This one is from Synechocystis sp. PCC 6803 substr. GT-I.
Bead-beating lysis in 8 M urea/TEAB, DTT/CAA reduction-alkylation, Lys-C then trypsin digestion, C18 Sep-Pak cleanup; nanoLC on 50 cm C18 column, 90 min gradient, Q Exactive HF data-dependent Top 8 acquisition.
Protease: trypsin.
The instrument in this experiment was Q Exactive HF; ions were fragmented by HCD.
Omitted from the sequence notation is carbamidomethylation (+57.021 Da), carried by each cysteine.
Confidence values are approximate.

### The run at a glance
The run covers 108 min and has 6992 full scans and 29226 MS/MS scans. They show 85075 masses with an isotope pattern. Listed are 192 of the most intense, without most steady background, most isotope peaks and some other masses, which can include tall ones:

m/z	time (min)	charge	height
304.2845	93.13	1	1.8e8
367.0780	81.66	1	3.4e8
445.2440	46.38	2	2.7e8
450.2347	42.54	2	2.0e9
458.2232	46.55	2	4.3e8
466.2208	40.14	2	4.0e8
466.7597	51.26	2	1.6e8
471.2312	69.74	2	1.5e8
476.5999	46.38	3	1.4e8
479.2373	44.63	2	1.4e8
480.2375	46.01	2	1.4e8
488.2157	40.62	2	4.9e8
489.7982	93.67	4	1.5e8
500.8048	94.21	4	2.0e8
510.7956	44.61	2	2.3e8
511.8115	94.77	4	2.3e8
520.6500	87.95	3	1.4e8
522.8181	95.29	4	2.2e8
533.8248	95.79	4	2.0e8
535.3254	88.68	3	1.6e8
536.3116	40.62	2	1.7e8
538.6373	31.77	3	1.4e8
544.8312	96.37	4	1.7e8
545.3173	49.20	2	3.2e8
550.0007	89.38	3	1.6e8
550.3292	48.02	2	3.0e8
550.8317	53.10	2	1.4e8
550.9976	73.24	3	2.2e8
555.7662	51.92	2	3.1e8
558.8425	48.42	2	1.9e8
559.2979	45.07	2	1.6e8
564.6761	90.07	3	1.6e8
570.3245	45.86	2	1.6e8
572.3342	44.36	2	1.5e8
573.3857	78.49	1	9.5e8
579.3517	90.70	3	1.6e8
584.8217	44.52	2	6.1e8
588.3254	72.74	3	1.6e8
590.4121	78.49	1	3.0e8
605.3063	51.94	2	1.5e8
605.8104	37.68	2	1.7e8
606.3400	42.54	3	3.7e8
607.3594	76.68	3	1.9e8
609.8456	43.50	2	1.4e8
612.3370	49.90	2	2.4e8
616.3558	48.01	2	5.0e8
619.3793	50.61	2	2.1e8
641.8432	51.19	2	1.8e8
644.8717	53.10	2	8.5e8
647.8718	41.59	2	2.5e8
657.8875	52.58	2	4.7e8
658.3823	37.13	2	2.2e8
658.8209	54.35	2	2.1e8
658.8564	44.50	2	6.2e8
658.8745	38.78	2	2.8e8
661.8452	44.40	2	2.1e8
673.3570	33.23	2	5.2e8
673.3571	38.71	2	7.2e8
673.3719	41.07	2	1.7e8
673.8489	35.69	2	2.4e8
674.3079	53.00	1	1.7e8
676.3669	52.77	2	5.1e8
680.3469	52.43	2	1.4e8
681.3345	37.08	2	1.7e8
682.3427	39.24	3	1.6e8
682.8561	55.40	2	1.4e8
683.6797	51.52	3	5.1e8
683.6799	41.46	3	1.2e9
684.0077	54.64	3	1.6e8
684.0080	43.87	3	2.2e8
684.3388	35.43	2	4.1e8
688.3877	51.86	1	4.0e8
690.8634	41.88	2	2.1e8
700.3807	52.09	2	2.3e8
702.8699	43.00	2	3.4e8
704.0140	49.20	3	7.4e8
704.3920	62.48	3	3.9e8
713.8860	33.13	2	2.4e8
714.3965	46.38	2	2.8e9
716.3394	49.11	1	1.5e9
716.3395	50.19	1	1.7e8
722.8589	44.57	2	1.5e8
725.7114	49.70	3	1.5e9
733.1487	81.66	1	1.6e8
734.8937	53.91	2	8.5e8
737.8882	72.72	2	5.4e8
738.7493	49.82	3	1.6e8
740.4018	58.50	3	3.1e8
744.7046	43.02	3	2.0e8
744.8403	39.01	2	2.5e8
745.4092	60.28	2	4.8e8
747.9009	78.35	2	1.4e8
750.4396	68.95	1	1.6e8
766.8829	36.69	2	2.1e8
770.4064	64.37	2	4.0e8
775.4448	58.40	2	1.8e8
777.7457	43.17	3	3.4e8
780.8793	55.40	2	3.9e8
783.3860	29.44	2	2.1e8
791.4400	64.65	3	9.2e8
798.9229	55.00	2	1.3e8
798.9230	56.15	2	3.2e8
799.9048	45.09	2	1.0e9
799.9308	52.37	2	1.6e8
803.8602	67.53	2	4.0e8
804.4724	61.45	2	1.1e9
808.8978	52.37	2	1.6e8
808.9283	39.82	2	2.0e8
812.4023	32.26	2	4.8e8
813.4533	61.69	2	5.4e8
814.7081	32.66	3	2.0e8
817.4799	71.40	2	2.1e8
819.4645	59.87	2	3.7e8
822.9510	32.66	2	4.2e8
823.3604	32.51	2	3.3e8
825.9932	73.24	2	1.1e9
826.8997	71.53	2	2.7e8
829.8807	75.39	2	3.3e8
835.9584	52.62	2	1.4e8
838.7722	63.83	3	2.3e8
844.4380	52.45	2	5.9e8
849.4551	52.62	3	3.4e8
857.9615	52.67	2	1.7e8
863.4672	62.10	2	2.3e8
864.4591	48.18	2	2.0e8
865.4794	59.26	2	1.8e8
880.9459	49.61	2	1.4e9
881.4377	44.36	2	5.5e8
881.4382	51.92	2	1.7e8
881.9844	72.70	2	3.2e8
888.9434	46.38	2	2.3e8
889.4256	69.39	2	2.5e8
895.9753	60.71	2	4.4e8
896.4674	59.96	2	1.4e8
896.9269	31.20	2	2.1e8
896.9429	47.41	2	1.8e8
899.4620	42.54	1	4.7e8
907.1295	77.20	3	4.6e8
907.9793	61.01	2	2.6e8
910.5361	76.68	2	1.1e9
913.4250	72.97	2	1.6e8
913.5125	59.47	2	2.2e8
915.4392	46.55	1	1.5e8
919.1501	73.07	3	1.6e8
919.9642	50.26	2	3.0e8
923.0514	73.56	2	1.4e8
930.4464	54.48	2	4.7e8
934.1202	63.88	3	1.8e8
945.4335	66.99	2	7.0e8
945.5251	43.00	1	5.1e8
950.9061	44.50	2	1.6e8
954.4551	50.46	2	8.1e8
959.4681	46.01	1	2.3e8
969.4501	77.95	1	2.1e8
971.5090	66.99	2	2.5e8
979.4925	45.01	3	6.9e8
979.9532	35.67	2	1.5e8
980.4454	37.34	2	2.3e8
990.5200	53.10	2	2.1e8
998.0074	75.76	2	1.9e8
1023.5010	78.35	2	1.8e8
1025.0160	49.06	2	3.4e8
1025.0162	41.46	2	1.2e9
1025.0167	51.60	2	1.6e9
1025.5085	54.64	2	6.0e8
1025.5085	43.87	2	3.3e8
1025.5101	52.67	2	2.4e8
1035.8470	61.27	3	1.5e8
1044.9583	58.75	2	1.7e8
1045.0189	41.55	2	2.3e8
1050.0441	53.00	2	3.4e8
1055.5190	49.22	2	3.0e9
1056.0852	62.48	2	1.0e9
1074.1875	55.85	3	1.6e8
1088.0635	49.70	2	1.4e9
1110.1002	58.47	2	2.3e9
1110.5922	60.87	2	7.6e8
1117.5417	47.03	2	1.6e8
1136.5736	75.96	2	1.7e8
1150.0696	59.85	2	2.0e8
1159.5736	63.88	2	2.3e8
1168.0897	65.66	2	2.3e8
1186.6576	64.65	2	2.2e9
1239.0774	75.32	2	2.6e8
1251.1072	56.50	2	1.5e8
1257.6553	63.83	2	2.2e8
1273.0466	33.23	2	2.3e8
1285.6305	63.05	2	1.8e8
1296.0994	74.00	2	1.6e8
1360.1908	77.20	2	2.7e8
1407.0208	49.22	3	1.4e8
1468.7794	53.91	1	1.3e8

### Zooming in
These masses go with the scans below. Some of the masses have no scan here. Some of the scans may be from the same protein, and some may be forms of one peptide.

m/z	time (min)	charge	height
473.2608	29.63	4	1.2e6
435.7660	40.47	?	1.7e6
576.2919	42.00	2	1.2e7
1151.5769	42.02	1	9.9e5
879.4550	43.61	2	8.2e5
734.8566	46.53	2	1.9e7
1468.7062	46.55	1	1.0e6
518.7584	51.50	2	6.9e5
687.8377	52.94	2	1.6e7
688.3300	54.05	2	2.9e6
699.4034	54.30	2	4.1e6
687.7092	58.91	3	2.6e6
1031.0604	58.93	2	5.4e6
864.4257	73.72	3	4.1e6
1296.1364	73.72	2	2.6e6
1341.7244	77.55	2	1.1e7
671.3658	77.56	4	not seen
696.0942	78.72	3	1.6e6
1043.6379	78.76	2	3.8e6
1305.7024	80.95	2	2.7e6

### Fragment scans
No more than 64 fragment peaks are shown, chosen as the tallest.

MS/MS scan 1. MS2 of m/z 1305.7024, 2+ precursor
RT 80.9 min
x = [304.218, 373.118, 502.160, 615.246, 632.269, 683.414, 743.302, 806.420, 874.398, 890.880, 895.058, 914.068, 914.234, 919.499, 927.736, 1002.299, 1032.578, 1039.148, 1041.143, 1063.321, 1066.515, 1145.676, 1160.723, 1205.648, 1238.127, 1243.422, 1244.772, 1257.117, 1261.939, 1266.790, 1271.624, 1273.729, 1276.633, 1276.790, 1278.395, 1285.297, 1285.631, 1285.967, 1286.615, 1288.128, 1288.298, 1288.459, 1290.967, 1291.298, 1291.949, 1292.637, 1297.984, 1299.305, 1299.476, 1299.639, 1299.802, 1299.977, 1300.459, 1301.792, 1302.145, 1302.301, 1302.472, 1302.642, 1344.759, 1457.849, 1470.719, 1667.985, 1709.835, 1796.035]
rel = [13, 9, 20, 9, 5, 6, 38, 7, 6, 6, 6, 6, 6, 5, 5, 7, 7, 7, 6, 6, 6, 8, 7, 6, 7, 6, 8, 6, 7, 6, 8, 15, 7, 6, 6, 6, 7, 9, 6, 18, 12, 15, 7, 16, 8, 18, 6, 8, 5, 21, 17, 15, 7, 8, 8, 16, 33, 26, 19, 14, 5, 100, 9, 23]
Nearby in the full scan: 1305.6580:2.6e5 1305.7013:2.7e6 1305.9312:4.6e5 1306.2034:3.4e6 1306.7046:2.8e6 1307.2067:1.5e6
Fragment annotation: internal-PCD (373.118), internal-PCDE (502.160), internal-PCDEL (615.246), internal-PCDELQ (743.302), y(7) (806.420), y(8) (919.499), y(9) (1032.578), y(10) (1145.676), y(21)²⁺ (1205.648), y(11) (1273.729), y(12) (1344.759), y(13) (1457.849), y(15) (1667.985), y(16) (1796.035)
Rank 1: SIPCDELQPLLAQILIEQFGAVR
Confidence in the match: high, 90%
From: Ferredoxin--nitrite reductase (nirA, Q55366)

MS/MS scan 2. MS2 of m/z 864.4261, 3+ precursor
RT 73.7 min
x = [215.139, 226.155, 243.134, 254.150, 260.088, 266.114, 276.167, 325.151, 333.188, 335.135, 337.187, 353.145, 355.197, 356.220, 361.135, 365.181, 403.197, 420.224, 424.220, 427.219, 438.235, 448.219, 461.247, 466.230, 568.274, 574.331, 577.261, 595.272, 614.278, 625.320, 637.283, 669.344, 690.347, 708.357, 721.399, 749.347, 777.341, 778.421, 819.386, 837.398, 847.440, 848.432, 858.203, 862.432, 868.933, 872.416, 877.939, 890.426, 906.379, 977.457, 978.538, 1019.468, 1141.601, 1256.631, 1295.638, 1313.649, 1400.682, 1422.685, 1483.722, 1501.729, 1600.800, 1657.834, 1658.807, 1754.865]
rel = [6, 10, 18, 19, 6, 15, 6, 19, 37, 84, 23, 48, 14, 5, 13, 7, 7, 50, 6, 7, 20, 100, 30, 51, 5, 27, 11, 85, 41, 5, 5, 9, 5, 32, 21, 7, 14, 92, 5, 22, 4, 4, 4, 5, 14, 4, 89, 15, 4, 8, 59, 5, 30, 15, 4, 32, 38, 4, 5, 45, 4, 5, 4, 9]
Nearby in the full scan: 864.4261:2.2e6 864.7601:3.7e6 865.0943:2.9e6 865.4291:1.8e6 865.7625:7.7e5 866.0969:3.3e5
Fragment annotation: internal-LE-CO (215.139), internal-LE (243.134), internal-PGV (254.150), internal-SGD (260.088), b(3) (266.114), y(2) (276.167), a(4) (325.151), y(3) (333.188), b(4)-H2O (335.135), b(4) (353.145), internal-GPSL (355.197), internal-LEL (356.220), internal-TSGD (361.135), internal-PSLE (427.219), a(5) (438.235), b(5)-H2O (448.219), y(4) (461.247), b(5) (466.230), y(5) (574.331), b(6)-H2O (577.261), b(6) (595.272), internal-PSLELE (669.344), b(7)-H2O (690.347), b(7) (708.357), y(6) (721.399), y(7) (778.421), b(8)-H2O (819.386), b(8) (837.398), y(8)-H2O (847.440), y(8)-NH3 (848.432), y(17)-H2O²⁺ (868.933), y(17)²⁺ (877.939), y(9) (978.538), y(10) (1141.601), y(11) (1256.631), y(12)-H2O (1295.638), y(12) (1313.649), y(13) (1400.682), y(14)-H2O (1483.722), y(14) (1501.729), y(15) (1600.800), y(17) (1754.865)
Rank 1: [Gln->pyro-Glu]-QGPSLELEPGVTSGDYLSGFLQGTR
Confidence in the match: very high, 99%
From: Glucose-6-phosphate isomerase (pgi, P52983)

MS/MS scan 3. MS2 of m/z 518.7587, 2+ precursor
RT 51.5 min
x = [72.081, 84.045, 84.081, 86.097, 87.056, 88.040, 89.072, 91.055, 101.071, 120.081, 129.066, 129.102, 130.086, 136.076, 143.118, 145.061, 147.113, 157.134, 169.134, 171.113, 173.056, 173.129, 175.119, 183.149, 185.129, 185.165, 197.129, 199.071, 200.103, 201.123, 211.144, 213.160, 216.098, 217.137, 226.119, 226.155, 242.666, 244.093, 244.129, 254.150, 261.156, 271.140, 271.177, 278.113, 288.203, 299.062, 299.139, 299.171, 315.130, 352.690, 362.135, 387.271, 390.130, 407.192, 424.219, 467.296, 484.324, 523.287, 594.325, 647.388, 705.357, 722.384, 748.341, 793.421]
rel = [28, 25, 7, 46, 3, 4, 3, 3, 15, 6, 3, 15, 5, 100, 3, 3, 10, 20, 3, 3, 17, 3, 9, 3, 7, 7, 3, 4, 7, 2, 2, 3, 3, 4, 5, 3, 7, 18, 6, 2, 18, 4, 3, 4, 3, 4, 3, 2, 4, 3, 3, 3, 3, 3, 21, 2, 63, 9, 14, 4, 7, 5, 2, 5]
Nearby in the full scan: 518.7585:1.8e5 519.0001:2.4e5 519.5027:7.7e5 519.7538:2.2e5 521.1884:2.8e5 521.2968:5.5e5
Fragment annotation: immonium V (72.081), a(1) (84.045), immonium L/I (86.097), immonium D (88.040), immonium Q (101.071), immonium Y (136.076), internal-PV-CO (169.134), y(1) (175.119), internal-VL-CO (185.165), internal-PV (197.129), a(2) (199.071), internal-VL (213.160), y(4)²⁺ (242.666), y(2)-NH3 (271.177), y(2) (288.203), a(3) (362.135), y(3) (387.271), b(3) (390.130), y(4)-NH3 (467.296), y(4) (484.324), y(5) (647.388), y(6)-NH3 (793.421)
Rank 1: [Gln->pyro-Glu]-QDYYPVLR
Confidence in the match: very high, 99%
From: Slr2070 protein (slr2070, P73370)

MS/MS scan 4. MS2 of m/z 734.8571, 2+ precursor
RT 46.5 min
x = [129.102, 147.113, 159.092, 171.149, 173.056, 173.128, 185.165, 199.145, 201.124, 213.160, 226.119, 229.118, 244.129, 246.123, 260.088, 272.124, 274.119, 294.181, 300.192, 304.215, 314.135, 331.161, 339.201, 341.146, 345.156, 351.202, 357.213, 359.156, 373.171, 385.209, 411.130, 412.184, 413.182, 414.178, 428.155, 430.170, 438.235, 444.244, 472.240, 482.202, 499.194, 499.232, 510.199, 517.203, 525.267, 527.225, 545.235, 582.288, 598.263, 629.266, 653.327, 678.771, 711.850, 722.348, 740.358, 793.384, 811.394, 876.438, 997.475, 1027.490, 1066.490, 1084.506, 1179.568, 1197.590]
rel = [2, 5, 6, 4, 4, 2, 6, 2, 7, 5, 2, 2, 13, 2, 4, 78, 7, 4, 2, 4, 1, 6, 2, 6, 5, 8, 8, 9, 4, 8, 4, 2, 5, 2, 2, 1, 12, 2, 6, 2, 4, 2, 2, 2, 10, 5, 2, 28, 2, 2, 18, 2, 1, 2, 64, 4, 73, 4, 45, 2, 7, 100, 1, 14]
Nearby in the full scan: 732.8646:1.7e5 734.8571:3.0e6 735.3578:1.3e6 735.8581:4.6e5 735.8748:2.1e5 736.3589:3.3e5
Fragment annotation: y(1)-H2O (129.102), y(1) (147.113), immonium W (159.092), b(2) (173.056), internal-IS-CO (173.128), internal-VI-CO (185.165), internal-IS (201.124), internal-VI (213.160), a(3) (244.129), internal-SW-CO (246.123), b(3) (272.124), internal-SW (274.119), y(2) (294.181), internal-VIS (300.192), internal-SWA (345.156), y(3) (351.202), a(4) (357.213), b(4) (385.209), y(4) (438.235), a(5) (444.244), b(5) (472.240), y(5) (525.267), y(6) (582.288), y(7) (653.327), y(8)-H2O (722.348), y(8) (740.358), y(9)-H2O (793.384), y(9) (811.394), y(10) (997.475), y(11)-H2O (1066.490), y(11) (1084.506), y(12) (1197.590)
Rank 1: GDVISWASAGSSGFK
Confidence in the match: very high, 99%
From: Small ribosomal subunit protein uS11 (rpsK, P73298)

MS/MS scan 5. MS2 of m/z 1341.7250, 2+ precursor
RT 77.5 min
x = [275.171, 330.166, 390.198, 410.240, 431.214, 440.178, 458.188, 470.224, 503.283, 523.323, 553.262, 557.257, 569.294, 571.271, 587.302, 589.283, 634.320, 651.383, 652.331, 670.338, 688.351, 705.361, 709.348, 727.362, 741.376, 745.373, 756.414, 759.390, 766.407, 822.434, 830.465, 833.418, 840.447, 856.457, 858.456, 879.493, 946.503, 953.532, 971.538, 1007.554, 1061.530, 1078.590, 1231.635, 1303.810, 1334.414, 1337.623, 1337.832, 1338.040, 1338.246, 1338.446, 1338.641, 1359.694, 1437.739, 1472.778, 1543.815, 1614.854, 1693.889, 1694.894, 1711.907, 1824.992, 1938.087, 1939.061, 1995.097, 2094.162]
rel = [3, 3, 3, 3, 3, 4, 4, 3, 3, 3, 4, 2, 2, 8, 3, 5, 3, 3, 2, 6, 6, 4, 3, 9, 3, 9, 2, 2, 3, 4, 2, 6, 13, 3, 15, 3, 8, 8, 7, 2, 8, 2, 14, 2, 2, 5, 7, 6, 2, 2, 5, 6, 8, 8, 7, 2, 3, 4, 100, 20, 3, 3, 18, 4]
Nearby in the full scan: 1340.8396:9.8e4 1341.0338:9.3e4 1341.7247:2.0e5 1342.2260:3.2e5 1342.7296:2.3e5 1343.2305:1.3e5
Fragment annotation: y(3) (275.171), internal-SEL (330.166), y(4) (390.198), b(4) (431.214), y(5) (503.283), b(6)-H2O (571.271), b(6) (589.283), y(6) (634.320), b(7)-H2O (670.338), b(7) (688.351), y(7) (705.361), b(8)-H2O (727.362), b(8) (745.373), a(9) (830.465), y(8) (833.418), b(9)-H2O (840.447), y(17)²⁺ (856.457), b(9) (858.456), y(9) (946.503), b(10)-H2O (953.532), b(10) (971.538), y(10) (1061.530), y(12) (1231.635), y(13) (1359.694), y(14) (1472.778), y(15) (1543.815), y(16) (1614.854), y(17)-H2O (1693.889), y(17)-H2O 13C (1694.894), y(17) (1711.907), y(18) (1824.992), y(19) (1938.087), y(20) (1995.097), y(21) (2094.162)
Rank 1: TSELSAVGLLPAALQGIDIQAMLDGAK
Confidence in the match: very high, 99%
From: Glucose-6-phosphate isomerase (pgi, P52983)

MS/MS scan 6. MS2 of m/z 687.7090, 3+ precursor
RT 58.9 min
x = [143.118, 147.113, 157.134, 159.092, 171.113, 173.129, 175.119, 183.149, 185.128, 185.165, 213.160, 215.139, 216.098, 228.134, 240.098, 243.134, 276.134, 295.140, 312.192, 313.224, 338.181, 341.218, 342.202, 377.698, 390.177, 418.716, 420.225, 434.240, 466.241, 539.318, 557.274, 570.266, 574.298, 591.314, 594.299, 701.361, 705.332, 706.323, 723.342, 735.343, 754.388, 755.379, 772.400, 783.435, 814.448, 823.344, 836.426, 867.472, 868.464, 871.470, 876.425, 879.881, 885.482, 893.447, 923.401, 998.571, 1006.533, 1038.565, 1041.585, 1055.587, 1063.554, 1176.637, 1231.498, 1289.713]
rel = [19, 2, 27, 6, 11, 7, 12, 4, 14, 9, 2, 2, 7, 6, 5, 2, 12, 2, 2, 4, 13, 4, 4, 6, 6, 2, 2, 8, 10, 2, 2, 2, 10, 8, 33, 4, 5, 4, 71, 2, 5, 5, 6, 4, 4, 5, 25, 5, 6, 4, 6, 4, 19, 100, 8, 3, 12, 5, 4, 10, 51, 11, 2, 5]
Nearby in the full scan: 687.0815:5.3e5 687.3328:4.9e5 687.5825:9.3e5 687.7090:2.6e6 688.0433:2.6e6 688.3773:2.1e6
Fragment annotation: internal-IG-CO (143.118), a(2) (157.134), internal-IG (171.113), y(1) (175.119), b(2) (185.128), internal-TL (215.139), internal-GLG (228.134), internal-IE (243.134), internal-FQ (276.134), internal-PTL (312.192), y(2) (338.181), internal-IGLG (341.218), internal-FQN (390.177), y(6)²⁺ (418.716), y(3) (466.241), b(5)-NH3 (557.274), b(5) (574.298), y(4) (594.299), y(5)-H2O (705.332), y(5) (723.342), b(7)-H2O (754.388), b(7)-NH3 (755.379), b(7) (772.400), y(6) (836.426), b(8)-H2O (867.472), b(8)-NH3 (868.464), y(7)-NH3 (876.425), b(8) (885.482), y(7) (893.447), b(9) (998.571), y(8) (1006.533), b(10)-NH3 (1038.565), b(10) (1055.587), y(9) (1063.554), y(10) (1176.637), y(11) (1289.713)
Rank 1: AIFQNPTLIGLGIEQQYR
Confidence in the match: very high, 99%
From: Slr2070 protein (slr2070, P73370)

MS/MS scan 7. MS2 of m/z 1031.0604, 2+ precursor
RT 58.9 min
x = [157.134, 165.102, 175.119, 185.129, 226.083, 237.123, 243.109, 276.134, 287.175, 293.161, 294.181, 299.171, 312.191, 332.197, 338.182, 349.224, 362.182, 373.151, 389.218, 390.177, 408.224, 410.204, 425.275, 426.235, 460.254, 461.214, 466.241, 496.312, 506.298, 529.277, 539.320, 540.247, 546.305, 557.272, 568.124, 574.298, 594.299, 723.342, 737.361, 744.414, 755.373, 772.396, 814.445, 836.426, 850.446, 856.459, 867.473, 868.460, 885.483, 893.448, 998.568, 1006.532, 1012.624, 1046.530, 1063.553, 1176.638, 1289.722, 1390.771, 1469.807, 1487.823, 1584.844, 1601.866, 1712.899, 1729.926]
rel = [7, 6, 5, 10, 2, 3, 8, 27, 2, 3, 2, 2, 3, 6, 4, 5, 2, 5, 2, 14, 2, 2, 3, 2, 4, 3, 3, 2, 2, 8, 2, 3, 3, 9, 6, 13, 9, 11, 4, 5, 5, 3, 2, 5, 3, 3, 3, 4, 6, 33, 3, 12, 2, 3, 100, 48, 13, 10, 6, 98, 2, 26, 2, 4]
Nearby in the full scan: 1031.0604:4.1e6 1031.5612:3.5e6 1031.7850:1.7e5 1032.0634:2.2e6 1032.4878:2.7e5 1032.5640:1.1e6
The same neutral mass as scan 6, in a different charge state and at about the same time. The peaks in common include that scan's y(4), y(5), y(6), y(7), y(8), y(9), y(10) and y(11).
Fragment annotation: a(2) (157.134), y(1) (175.119), b(2) (185.129), internal-QN (243.109), internal-FQ (276.134), internal-PTL-H2O (294.181), internal-PTL (312.191), b(3) (332.197), y(2) (338.182), internal-IFQ (389.218), internal-FQN (390.177), internal-PTLI (425.275), internal-NPTL (426.235), b(4) (460.254), y(3) (466.241), a(5) (546.305), b(5)-NH3 (557.272), b(5) (574.298), y(4) (594.299), y(5) (723.342), y(13)²⁺ (744.414), b(7)-NH3 (755.373), b(7) (772.396), y(6) (836.426), y(15)-H2O²⁺ (856.459), b(8)-H2O (867.473), b(8)-NH3 (868.460), b(8) (885.483), y(7) (893.448), b(9) (998.568), y(8) (1006.532), y(9)-NH3 (1046.530), y(9) (1063.553), y(10) (1176.638), y(11) (1289.722), y(12) (1390.771), y(13)-H2O (1469.807), y(13) (1487.823), y(14)-NH3 (1584.844), y(14) (1601.866), y(15)-NH3 (1712.899), y(15) (1729.926)
Rank 1: AIFQNPTLIGLGIEQQYR
Confidence in the match: very high, 99%
From: Slr2070 protein (slr2070, P73370)

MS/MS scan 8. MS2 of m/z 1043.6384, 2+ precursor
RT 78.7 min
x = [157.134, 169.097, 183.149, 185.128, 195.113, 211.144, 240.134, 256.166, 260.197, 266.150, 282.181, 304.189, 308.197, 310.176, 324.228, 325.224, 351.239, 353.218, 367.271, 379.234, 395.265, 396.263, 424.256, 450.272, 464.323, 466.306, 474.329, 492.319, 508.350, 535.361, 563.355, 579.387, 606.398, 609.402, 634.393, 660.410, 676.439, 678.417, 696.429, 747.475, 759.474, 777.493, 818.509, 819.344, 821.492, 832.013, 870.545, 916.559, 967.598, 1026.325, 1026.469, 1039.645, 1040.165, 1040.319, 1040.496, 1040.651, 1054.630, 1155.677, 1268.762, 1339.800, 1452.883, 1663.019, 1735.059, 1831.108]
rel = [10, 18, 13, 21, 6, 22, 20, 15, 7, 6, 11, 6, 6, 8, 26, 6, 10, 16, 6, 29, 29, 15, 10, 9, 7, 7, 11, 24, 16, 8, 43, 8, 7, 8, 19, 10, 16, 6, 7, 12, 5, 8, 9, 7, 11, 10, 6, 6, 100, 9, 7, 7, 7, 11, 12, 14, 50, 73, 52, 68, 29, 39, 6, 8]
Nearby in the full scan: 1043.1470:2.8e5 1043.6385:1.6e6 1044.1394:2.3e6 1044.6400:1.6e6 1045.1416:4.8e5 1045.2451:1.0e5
Fragment annotation: a(2) (157.134), internal-AP (169.097), internal-PL-CO (183.149), b(2) (185.128), internal-PP (195.113), internal-PL (211.144), internal-APA (240.134), b(3) (256.166), y(2) (260.197), internal-PAP (266.150), internal-IAP (282.181), internal-PPL (308.197), internal-PLL (324.228), a(4) (325.224), b(4) (353.218), internal-PAPL (379.234), internal-APLL (395.265), a(5) (396.263), b(5) (424.256), y(4) (474.329), internal-PAPLL (492.319), internal-PLLAL (508.350), internal-PAPLLA (563.355), a(7) (606.398), b(7) (634.393), y(5) (660.410), b(8) (747.475), b(9) (818.509), y(15)²⁺ (832.013), y(7) (870.545), y(8) (967.598), y(9) (1054.630), y(10) (1155.677), y(11) (1268.762), y(12) (1339.800), y(13) (1452.883), y(15) (1663.019), y(17) (1831.108)
Rank 1: AIAPAPLLALTSPPLWTLIK
Confidence in the match: very high, 99%
From: Penicillin-binding protein 4 (dacB, Q55728)

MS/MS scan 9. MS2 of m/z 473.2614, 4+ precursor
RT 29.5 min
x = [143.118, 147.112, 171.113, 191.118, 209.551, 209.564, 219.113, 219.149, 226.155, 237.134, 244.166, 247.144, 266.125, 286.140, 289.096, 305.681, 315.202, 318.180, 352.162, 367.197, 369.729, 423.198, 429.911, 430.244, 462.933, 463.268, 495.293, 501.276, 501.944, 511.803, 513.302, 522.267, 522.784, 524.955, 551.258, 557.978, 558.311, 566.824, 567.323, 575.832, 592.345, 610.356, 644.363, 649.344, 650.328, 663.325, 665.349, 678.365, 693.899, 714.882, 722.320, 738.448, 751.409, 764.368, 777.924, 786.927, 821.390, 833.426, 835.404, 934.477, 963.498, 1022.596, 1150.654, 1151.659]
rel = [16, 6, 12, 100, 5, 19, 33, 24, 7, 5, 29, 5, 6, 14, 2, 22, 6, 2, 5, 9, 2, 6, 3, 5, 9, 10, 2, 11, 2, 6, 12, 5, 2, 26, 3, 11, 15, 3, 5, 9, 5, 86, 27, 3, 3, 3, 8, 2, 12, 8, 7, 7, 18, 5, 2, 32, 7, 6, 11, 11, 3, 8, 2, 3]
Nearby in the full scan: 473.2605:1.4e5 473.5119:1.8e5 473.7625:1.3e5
Fragment annotation: internal-VA-CO (143.118), y(1) (147.112), internal-VA (171.113), a(2) (191.118), b(2) (219.113), internal-FV-CO (219.149), y(2)-H2O (226.155), internal-VH (237.134), y(2) (244.166), internal-FV (247.144), internal-HQ (266.125), internal-VAD (286.140), y(6)²⁺ (305.681), y(3) (315.202), b(3) (318.180), internal-DVH (352.162), internal-PPTA (367.197), y(7)²⁺ (369.729), internal-ADVH (423.198), y(12)³⁺ (429.911), y(13)³⁺ (462.933), y(13)³⁺ 13C (463.268), y(5)-H2O (495.293), y(14)³⁺ (501.276), y(10)²⁺ (511.803), y(5) (513.302), y(15)³⁺ (524.955), y(16)³⁺ (557.978), y(16)³⁺ 13C (558.311), y(11)-H2O²⁺ (566.824), y(11)-NH3²⁺ (567.323), y(11)²⁺ (575.832), y(6)-H2O (592.345), y(6) (610.356), y(12)²⁺ (644.363), y(13)²⁺ (693.899), y(7) (738.448), y(14)²⁺ (751.409), y(15)-H2O²⁺ (777.924), y(15)²⁺ (786.927), y(10) (1022.596), y(11) (1150.654), y(11) 13C (1151.659)
Rank 1: AFVADVHQGNIKPPTAPK
Confidence in the match: very high, 99%
From: Glucose-6-phosphate isomerase (pgi, P52983)

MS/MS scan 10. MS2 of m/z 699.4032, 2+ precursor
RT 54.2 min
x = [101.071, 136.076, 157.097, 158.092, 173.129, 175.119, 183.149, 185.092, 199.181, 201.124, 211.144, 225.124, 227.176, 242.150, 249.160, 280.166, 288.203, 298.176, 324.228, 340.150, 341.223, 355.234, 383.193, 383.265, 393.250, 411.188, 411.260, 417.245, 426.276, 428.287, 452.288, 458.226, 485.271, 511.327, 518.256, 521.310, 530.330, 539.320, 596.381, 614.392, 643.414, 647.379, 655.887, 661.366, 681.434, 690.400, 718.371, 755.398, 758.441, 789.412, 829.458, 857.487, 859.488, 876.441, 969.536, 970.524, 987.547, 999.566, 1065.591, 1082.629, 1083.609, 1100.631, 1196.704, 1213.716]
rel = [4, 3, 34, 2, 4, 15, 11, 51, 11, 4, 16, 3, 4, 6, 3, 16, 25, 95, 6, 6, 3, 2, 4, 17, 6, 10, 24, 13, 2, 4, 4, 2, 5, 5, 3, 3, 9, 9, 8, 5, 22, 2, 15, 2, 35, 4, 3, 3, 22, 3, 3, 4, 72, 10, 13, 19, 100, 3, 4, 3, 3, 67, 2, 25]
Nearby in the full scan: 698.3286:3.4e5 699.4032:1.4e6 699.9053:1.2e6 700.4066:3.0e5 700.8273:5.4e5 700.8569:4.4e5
Fragment annotation: immonium Q (101.071), a(2) (157.097), y(1)-NH3 (158.092), y(1) (175.119), internal-PL-CO (183.149), b(2) (185.092), internal-LL-CO (199.181), internal-PL (211.144), internal-LL (227.176), internal-LQ (242.150), b(3)-H2O (280.166), y(2) (288.203), b(3) (298.176), internal-PLL (324.228), internal-LLQ (355.234), a(4) (383.265), b(4)-H2O (393.250), b(4) (411.260), y(3) (417.245), internal-PLLQ (452.288), internal-LQTD (458.226), y(8)-H2O²⁺ (485.271), a(5) (511.327), b(5)-H2O (521.310), y(4) (530.330), b(5) (539.320), y(5) (643.414), y(11)-NH3²⁺ (647.379), y(11)²⁺ (655.887), parent-H2O²⁺ (690.400), b(7) (755.398), y(6) (758.441), y(7) (859.488), y(8)-H2O (969.536), y(8)-NH3 (970.524), y(8) (987.547), y(9)-H2O (1082.629), y(9)-NH3 (1083.609), y(9) (1100.631), y(10) (1213.716)
Rank 1: SPLLQTDLIELR
Confidence in the match: very high, 99%
From: Slr1577 protein (slr1577, P74610)

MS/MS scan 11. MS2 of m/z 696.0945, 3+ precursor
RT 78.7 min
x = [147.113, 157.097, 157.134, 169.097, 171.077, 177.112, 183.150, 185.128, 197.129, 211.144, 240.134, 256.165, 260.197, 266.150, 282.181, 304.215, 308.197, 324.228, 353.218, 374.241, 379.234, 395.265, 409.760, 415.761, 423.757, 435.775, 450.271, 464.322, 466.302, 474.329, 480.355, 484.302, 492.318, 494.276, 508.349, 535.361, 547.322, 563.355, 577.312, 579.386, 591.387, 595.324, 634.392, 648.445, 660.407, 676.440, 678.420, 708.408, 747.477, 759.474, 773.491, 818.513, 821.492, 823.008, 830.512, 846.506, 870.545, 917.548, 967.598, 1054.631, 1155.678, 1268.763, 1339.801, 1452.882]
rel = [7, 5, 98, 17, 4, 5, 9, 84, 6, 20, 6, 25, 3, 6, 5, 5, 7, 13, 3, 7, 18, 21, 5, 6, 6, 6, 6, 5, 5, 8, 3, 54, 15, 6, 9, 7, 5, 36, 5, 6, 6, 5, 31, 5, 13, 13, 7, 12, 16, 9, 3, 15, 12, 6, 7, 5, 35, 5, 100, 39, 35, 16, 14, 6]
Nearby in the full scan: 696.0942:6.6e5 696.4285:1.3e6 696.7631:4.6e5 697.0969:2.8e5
The same neutral mass as scan 8, at another charge and at about the same time. Shared peaks include that scan's y(5), y(7), y(8), y(9), y(10), y(11), y(12) and y(13).
Fragment annotation: y(1) (147.113), a(2) (157.134), internal-AP (169.097), internal-PL-CO (183.150), b(2) (185.128), internal-PL (211.144), internal-APA (240.134), b(3) (256.165), y(2) (260.197), internal-PAP (266.150), internal-IAP (282.181), internal-PPL (308.197), internal-PLL (324.228), b(4) (353.218), internal-PAPL (379.234), internal-APLL (395.265), y(7)²⁺ (435.775), y(4) (474.329), y(8)²⁺ (484.302), internal-PAPLL (492.318), internal-PPLW (494.276), internal-PLLAL (508.349), internal-PAPLLA (563.355), internal-PPLWT (595.324), b(7) (634.392), y(5) (660.407), internal-PPLWTL (708.408), b(8) (747.477), y(6) (773.491), b(9) (818.513), y(15)-H2O²⁺ (823.008), y(7) (870.545), y(8) (967.598), y(9) (1054.631), y(10) (1155.678), y(11) (1268.763), y(12) (1339.801), y(13) (1452.882)
Rank 1: AIAPAPLLALTSPPLWTLIK
Confidence in the match: very high, 99%
From: Penicillin-binding protein 4 (dacB, Q55728)

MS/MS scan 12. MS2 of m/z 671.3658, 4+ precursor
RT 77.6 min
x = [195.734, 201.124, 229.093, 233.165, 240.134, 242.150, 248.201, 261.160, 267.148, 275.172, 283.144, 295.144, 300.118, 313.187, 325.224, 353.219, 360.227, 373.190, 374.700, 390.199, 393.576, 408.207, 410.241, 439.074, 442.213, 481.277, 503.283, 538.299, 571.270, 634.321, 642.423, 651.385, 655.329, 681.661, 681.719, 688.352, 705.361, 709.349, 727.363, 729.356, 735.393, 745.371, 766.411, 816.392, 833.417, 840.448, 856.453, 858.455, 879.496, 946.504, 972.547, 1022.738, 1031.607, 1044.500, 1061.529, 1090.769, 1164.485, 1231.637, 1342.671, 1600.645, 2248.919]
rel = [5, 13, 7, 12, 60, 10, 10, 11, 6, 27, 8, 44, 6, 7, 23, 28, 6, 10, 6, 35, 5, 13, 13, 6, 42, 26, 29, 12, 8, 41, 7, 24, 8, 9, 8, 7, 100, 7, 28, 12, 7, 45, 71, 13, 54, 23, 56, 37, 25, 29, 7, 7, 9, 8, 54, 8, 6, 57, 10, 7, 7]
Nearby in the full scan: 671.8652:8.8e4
Same neutral mass as scan 5, at another charge and at about the same time. The peaks in common include that scan's y(5), y(6), y(7), y(8), y(9), y(10), y(12) and y(17)²⁺.
Fragment annotation: y(2)-NH3 (201.124), internal-PAA (240.134), internal-LQ (242.150), y(3) (275.172), b(3)-H2O (300.118), internal-ALQ (313.187), internal-LPAA (353.219), y(4) (390.199), y(8)-H2O²⁺ (408.207), internal-PAALQ (481.277), y(5) (503.283), internal-PAALQG (538.299), b(6)-H2O (571.270), y(6) (634.321), b(7) (688.352), y(7) (705.361), b(8)-H2O (727.363), b(8) (745.371), y(8)-NH3 (816.392), y(8) (833.417), b(9)-H2O (840.448), y(17)²⁺ (856.453), b(9) (858.455), y(9) (946.504), y(10)-NH3 (1044.500), y(10) (1061.529), y(12) (1231.637), y(13)-NH3 (1342.671)
Rank 1: TSELSAVGLLPAALQGIDIQAMLDGAK
Confidence in the match: very high, 99%
From: Glucose-6-phosphate isomerase (pgi, P52983)

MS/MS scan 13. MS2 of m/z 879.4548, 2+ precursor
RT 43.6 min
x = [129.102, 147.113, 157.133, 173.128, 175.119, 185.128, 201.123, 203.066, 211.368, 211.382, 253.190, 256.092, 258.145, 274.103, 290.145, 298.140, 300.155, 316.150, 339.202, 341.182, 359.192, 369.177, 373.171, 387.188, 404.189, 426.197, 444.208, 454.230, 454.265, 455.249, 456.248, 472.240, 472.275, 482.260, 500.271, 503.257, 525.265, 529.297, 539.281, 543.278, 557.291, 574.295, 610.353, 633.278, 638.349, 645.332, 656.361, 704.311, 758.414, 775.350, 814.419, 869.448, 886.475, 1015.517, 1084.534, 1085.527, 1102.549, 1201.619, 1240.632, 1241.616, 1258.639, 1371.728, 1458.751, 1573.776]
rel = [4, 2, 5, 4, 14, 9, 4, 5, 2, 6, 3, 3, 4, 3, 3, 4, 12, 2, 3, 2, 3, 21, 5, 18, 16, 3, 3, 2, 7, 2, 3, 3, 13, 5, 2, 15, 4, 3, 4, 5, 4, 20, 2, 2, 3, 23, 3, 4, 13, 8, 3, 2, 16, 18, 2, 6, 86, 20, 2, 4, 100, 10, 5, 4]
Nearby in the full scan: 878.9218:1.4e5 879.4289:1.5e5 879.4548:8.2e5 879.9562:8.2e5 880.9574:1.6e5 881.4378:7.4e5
Fragment annotation: a(2) (157.133), internal-SI-CO (173.128), y(1) (175.119), b(2) (185.128), internal-SI (201.123), internal-DS (203.066), internal-ADS-H2O (256.092), internal-SIG (258.145), internal-ADS (274.103), y(2) (290.145), internal-DSI-H2O (298.140), b(3) (300.155), internal-DSI (316.150), a(4) (359.192), b(4)-H2O (369.177), internal-DSIG (373.171), b(4) (387.188), y(3) (404.189), internal-VSEQ (444.208), a(5) (472.275), b(5)-H2O (482.260), b(5) (500.271), y(4) (503.257), a(6) (529.297), b(6)-H2O (539.281), b(6) (557.291), y(5) (574.295), b(7)-H2O (638.349), y(6) (645.332), b(7) (656.361), y(7) (758.414), y(8)-NH3 (869.448), y(8) (886.475), y(9) (1015.517), y(10)-H2O (1084.534), y(10)-NH3 (1085.527), y(10) (1102.549), y(11) (1201.619), y(12)-H2O (1240.632), y(12)-NH3 (1241.616), y(12) (1258.639), y(13) (1371.728), y(14) (1458.751), y(15) (1573.776)
Rank 1: LADSIGVSEQLAAVNDR
Confidence in the match: very high, 99%
From: Slr2070 protein (slr2070, P73370)

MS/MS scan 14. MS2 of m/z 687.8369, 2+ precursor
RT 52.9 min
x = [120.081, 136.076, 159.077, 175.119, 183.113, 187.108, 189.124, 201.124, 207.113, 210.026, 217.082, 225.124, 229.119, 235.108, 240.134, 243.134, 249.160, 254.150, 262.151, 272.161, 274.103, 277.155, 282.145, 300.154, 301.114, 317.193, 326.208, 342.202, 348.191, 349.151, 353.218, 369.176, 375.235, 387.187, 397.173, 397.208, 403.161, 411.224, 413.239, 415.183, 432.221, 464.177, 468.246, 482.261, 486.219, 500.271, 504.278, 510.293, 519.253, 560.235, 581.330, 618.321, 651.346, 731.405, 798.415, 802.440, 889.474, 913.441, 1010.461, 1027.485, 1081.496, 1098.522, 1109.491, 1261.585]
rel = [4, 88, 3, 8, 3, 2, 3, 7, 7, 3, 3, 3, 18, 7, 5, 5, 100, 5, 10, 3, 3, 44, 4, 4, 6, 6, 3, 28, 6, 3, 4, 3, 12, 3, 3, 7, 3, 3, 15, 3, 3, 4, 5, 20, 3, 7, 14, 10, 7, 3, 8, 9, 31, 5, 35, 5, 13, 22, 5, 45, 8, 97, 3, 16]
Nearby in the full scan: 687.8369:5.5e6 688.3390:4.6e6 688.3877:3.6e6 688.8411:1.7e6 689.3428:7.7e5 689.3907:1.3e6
Fragment annotation: immonium F (120.081), immonium Y (136.076), y(1) (175.119), internal-LS-H2O (183.113), internal-LS (201.124), internal-YA-CO (207.113), internal-EL-H2O (225.124), internal-YA (235.108), internal-EL (243.134), a(2) (249.160), y(2) (262.151), b(2) (277.155), internal-AND (301.114), b(3) (348.191), internal-YAN (349.151), y(3) (375.235), internal-YAND (464.177), y(4) (504.278), b(5)-NH3 (560.235), y(5) (651.346), y(6) (798.415), y(7) (913.441), y(8)-NH3 (1010.461), y(8) (1027.485), y(9)-NH3 (1081.496), y(9) (1098.522), y(10) (1261.585)
Rank 1: LYANDFFELSR
Confidence in the match: very high, 99%
From: Ferredoxin--nitrite reductase (nirA, Q55366)

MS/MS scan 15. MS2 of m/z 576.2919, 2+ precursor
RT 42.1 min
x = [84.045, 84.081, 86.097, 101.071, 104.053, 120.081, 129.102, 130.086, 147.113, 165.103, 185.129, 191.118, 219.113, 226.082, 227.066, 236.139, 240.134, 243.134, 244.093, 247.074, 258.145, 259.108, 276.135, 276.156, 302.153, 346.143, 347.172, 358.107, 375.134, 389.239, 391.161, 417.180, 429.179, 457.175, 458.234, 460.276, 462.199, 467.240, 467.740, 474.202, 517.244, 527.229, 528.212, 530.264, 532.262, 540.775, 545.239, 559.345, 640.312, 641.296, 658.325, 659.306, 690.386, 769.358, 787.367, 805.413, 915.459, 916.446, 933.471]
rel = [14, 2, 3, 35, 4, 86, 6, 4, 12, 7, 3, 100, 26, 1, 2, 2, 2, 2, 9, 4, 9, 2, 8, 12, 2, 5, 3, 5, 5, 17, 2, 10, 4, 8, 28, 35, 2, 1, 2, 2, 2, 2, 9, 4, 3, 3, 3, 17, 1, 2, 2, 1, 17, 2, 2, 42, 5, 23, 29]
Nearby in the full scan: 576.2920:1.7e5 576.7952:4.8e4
Fragment annotation: immonium E-H2O (84.045), immonium K-NH3 (84.081), immonium L/I (86.097), immonium Q (101.071), immonium M (104.053), immonium F (120.081), y(1)-H2O (129.102), y(1)-NH3 (130.086), y(1) (147.113), internal-AL (185.129), a(2) (191.118), b(2) (219.113), internal-LE (243.134), internal-QD (244.093), internal-DM (247.074), y(2)-H2O (258.145), internal-FQ (276.135), y(2) (276.156), internal-MVA (302.153), internal-DMV (346.143), b(3) (347.172), internal-QDM (375.134), y(3) (389.239), internal-FQD (391.161), internal-DMVA (417.180), y(8)-H2O²⁺ (458.234), y(4) (460.276), b(4) (462.199), y(8)²⁺ (467.240), internal-QDMV (474.202), y(9)-NH3²⁺ (532.262), y(9)²⁺ (540.775), y(5) (559.345), y(6) (690.386), y(7) (805.413), y(8)-H2O (915.459), y(8)-NH3 (916.446), y(8) (933.471)
Rank 1: AFQDMVALEK
Confidence in the match: very high, 99%
From: Glucose-6-phosphate isomerase (pgi, P52983)

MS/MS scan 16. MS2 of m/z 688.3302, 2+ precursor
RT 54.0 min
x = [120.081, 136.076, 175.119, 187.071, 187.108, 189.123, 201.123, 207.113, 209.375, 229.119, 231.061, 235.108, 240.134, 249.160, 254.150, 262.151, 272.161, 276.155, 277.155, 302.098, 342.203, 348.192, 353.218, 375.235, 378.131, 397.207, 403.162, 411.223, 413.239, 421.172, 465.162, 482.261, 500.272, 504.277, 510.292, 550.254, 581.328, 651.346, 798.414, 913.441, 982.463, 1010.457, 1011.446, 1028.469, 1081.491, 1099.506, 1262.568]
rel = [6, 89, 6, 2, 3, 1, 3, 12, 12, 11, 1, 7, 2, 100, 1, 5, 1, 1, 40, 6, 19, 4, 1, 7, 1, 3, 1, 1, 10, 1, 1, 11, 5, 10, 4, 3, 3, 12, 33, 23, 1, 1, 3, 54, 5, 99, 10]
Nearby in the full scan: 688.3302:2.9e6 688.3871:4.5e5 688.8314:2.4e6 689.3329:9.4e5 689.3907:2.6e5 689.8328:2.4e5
Against scan 14, this peptide measures about 0.99 Da heavier. Recurring here: scan 14's b(3), y(1), y(2), y(3), y(4), y(5), y(6) and y(7). Shifted by that mass: that scan's y(8) to 1028.469, y(9) to 1099.506, y(10) to 1262.568.
Fragment annotation: immonium F (120.081), immonium Y (136.076), y(1) (175.119), internal-AN[Deamidated] (187.071), internal-LS (201.123), internal-YA-CO (207.113), internal-N[Deamidated]D (231.061), internal-YA (235.108), a(2) (249.160), y(2) (262.151), b(2) (277.155), internal-AN[Deamidated]D (302.098), b(3) (348.192), y(3) (375.235), internal-N[Deamidated]DF (378.131), internal-YAN[Deamidated]D (465.162), y(4) (504.277), y(9)²⁺ (550.254), y(5) (651.346), y(6) (798.414), y(7) (913.441), y(8)-H2O (1010.457), y(8)-NH3 (1011.446), y(8) (1028.469), y(9)-H2O (1081.491), y(9) (1099.506), y(10) (1262.568)
Rank 1: LYAN[Deamidated]DFFELSR
Confidence in the match: very high, 99%
From: Ferredoxin--nitrite reductase (nirA, Q55366)

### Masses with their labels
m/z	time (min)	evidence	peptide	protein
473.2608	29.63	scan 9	AFVADVHQGNIKPPTAPK	pgi
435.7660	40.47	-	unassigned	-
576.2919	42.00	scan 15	AFQDMVALEK	pgi
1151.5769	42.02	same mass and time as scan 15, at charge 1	AFQDMVALEK	pgi
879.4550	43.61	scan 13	LADSIGVSEQLAAVNDR	Slr2070 protein (P73370)
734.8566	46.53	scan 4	GDVISWASAGSSGFK	rpsK
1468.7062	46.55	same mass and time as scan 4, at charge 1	GDVISWASAGSSGFK	rpsK
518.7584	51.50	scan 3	[Gln->pyro-Glu]-QDYYPVLR	Slr2070 protein (P73370)
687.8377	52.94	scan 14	LYANDFFELSR	nirA
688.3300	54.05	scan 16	LYAN[Deamidated]DFFELSR	nirA
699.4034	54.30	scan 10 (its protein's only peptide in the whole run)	SPLLQTDLIELR	Slr1577 protein (P74610) (rests on one peptide)
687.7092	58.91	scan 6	AIFQNPTLIGLGIEQQYR	Slr2070 protein (P73370)
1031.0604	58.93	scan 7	AIFQNPTLIGLGIEQQYR	Slr2070 protein (P73370)
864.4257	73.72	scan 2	[Gln->pyro-Glu]-QGPSLELEPGVTSGDYLSGFLQGTR	pgi
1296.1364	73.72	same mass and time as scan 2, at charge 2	[Gln->pyro-Glu]-QGPSLELEPGVTSGDYLSGFLQGTR	pgi
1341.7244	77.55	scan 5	TSELSAVGLLPAALQGIDIQAMLDGAK	pgi
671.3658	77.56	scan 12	TSELSAVGLLPAALQGIDIQAMLDGAK	pgi
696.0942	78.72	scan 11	AIAPAPLLALTSPPLWTLIK	dacB
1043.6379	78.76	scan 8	AIAPAPLLALTSPPLWTLIK	dacB
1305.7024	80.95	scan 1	SIPCDELQPLLAQILIEQFGAVR	nirA

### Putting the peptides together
- Scans 1, 14 and 16: 2 peptides of Ferredoxin--nitrite reductase (nirA, Q55366). These scans cover residues 324-334 and 479-501 of its 502 residues.
- Scans 2, 5, 9, 12 and 15: 4 peptides of Glucose-6-phosphate isomerase (pgi, P52983). These scans cover residues 46-55, 96-113, 241-267 and 378-402 of its 531 residues.
- Scans 3, 6, 7 and 13: 3 peptides of Slr2070 protein (slr2070, P73370). These scans cover residues 197-214, 231-247 and 275-282 of its 284 residues.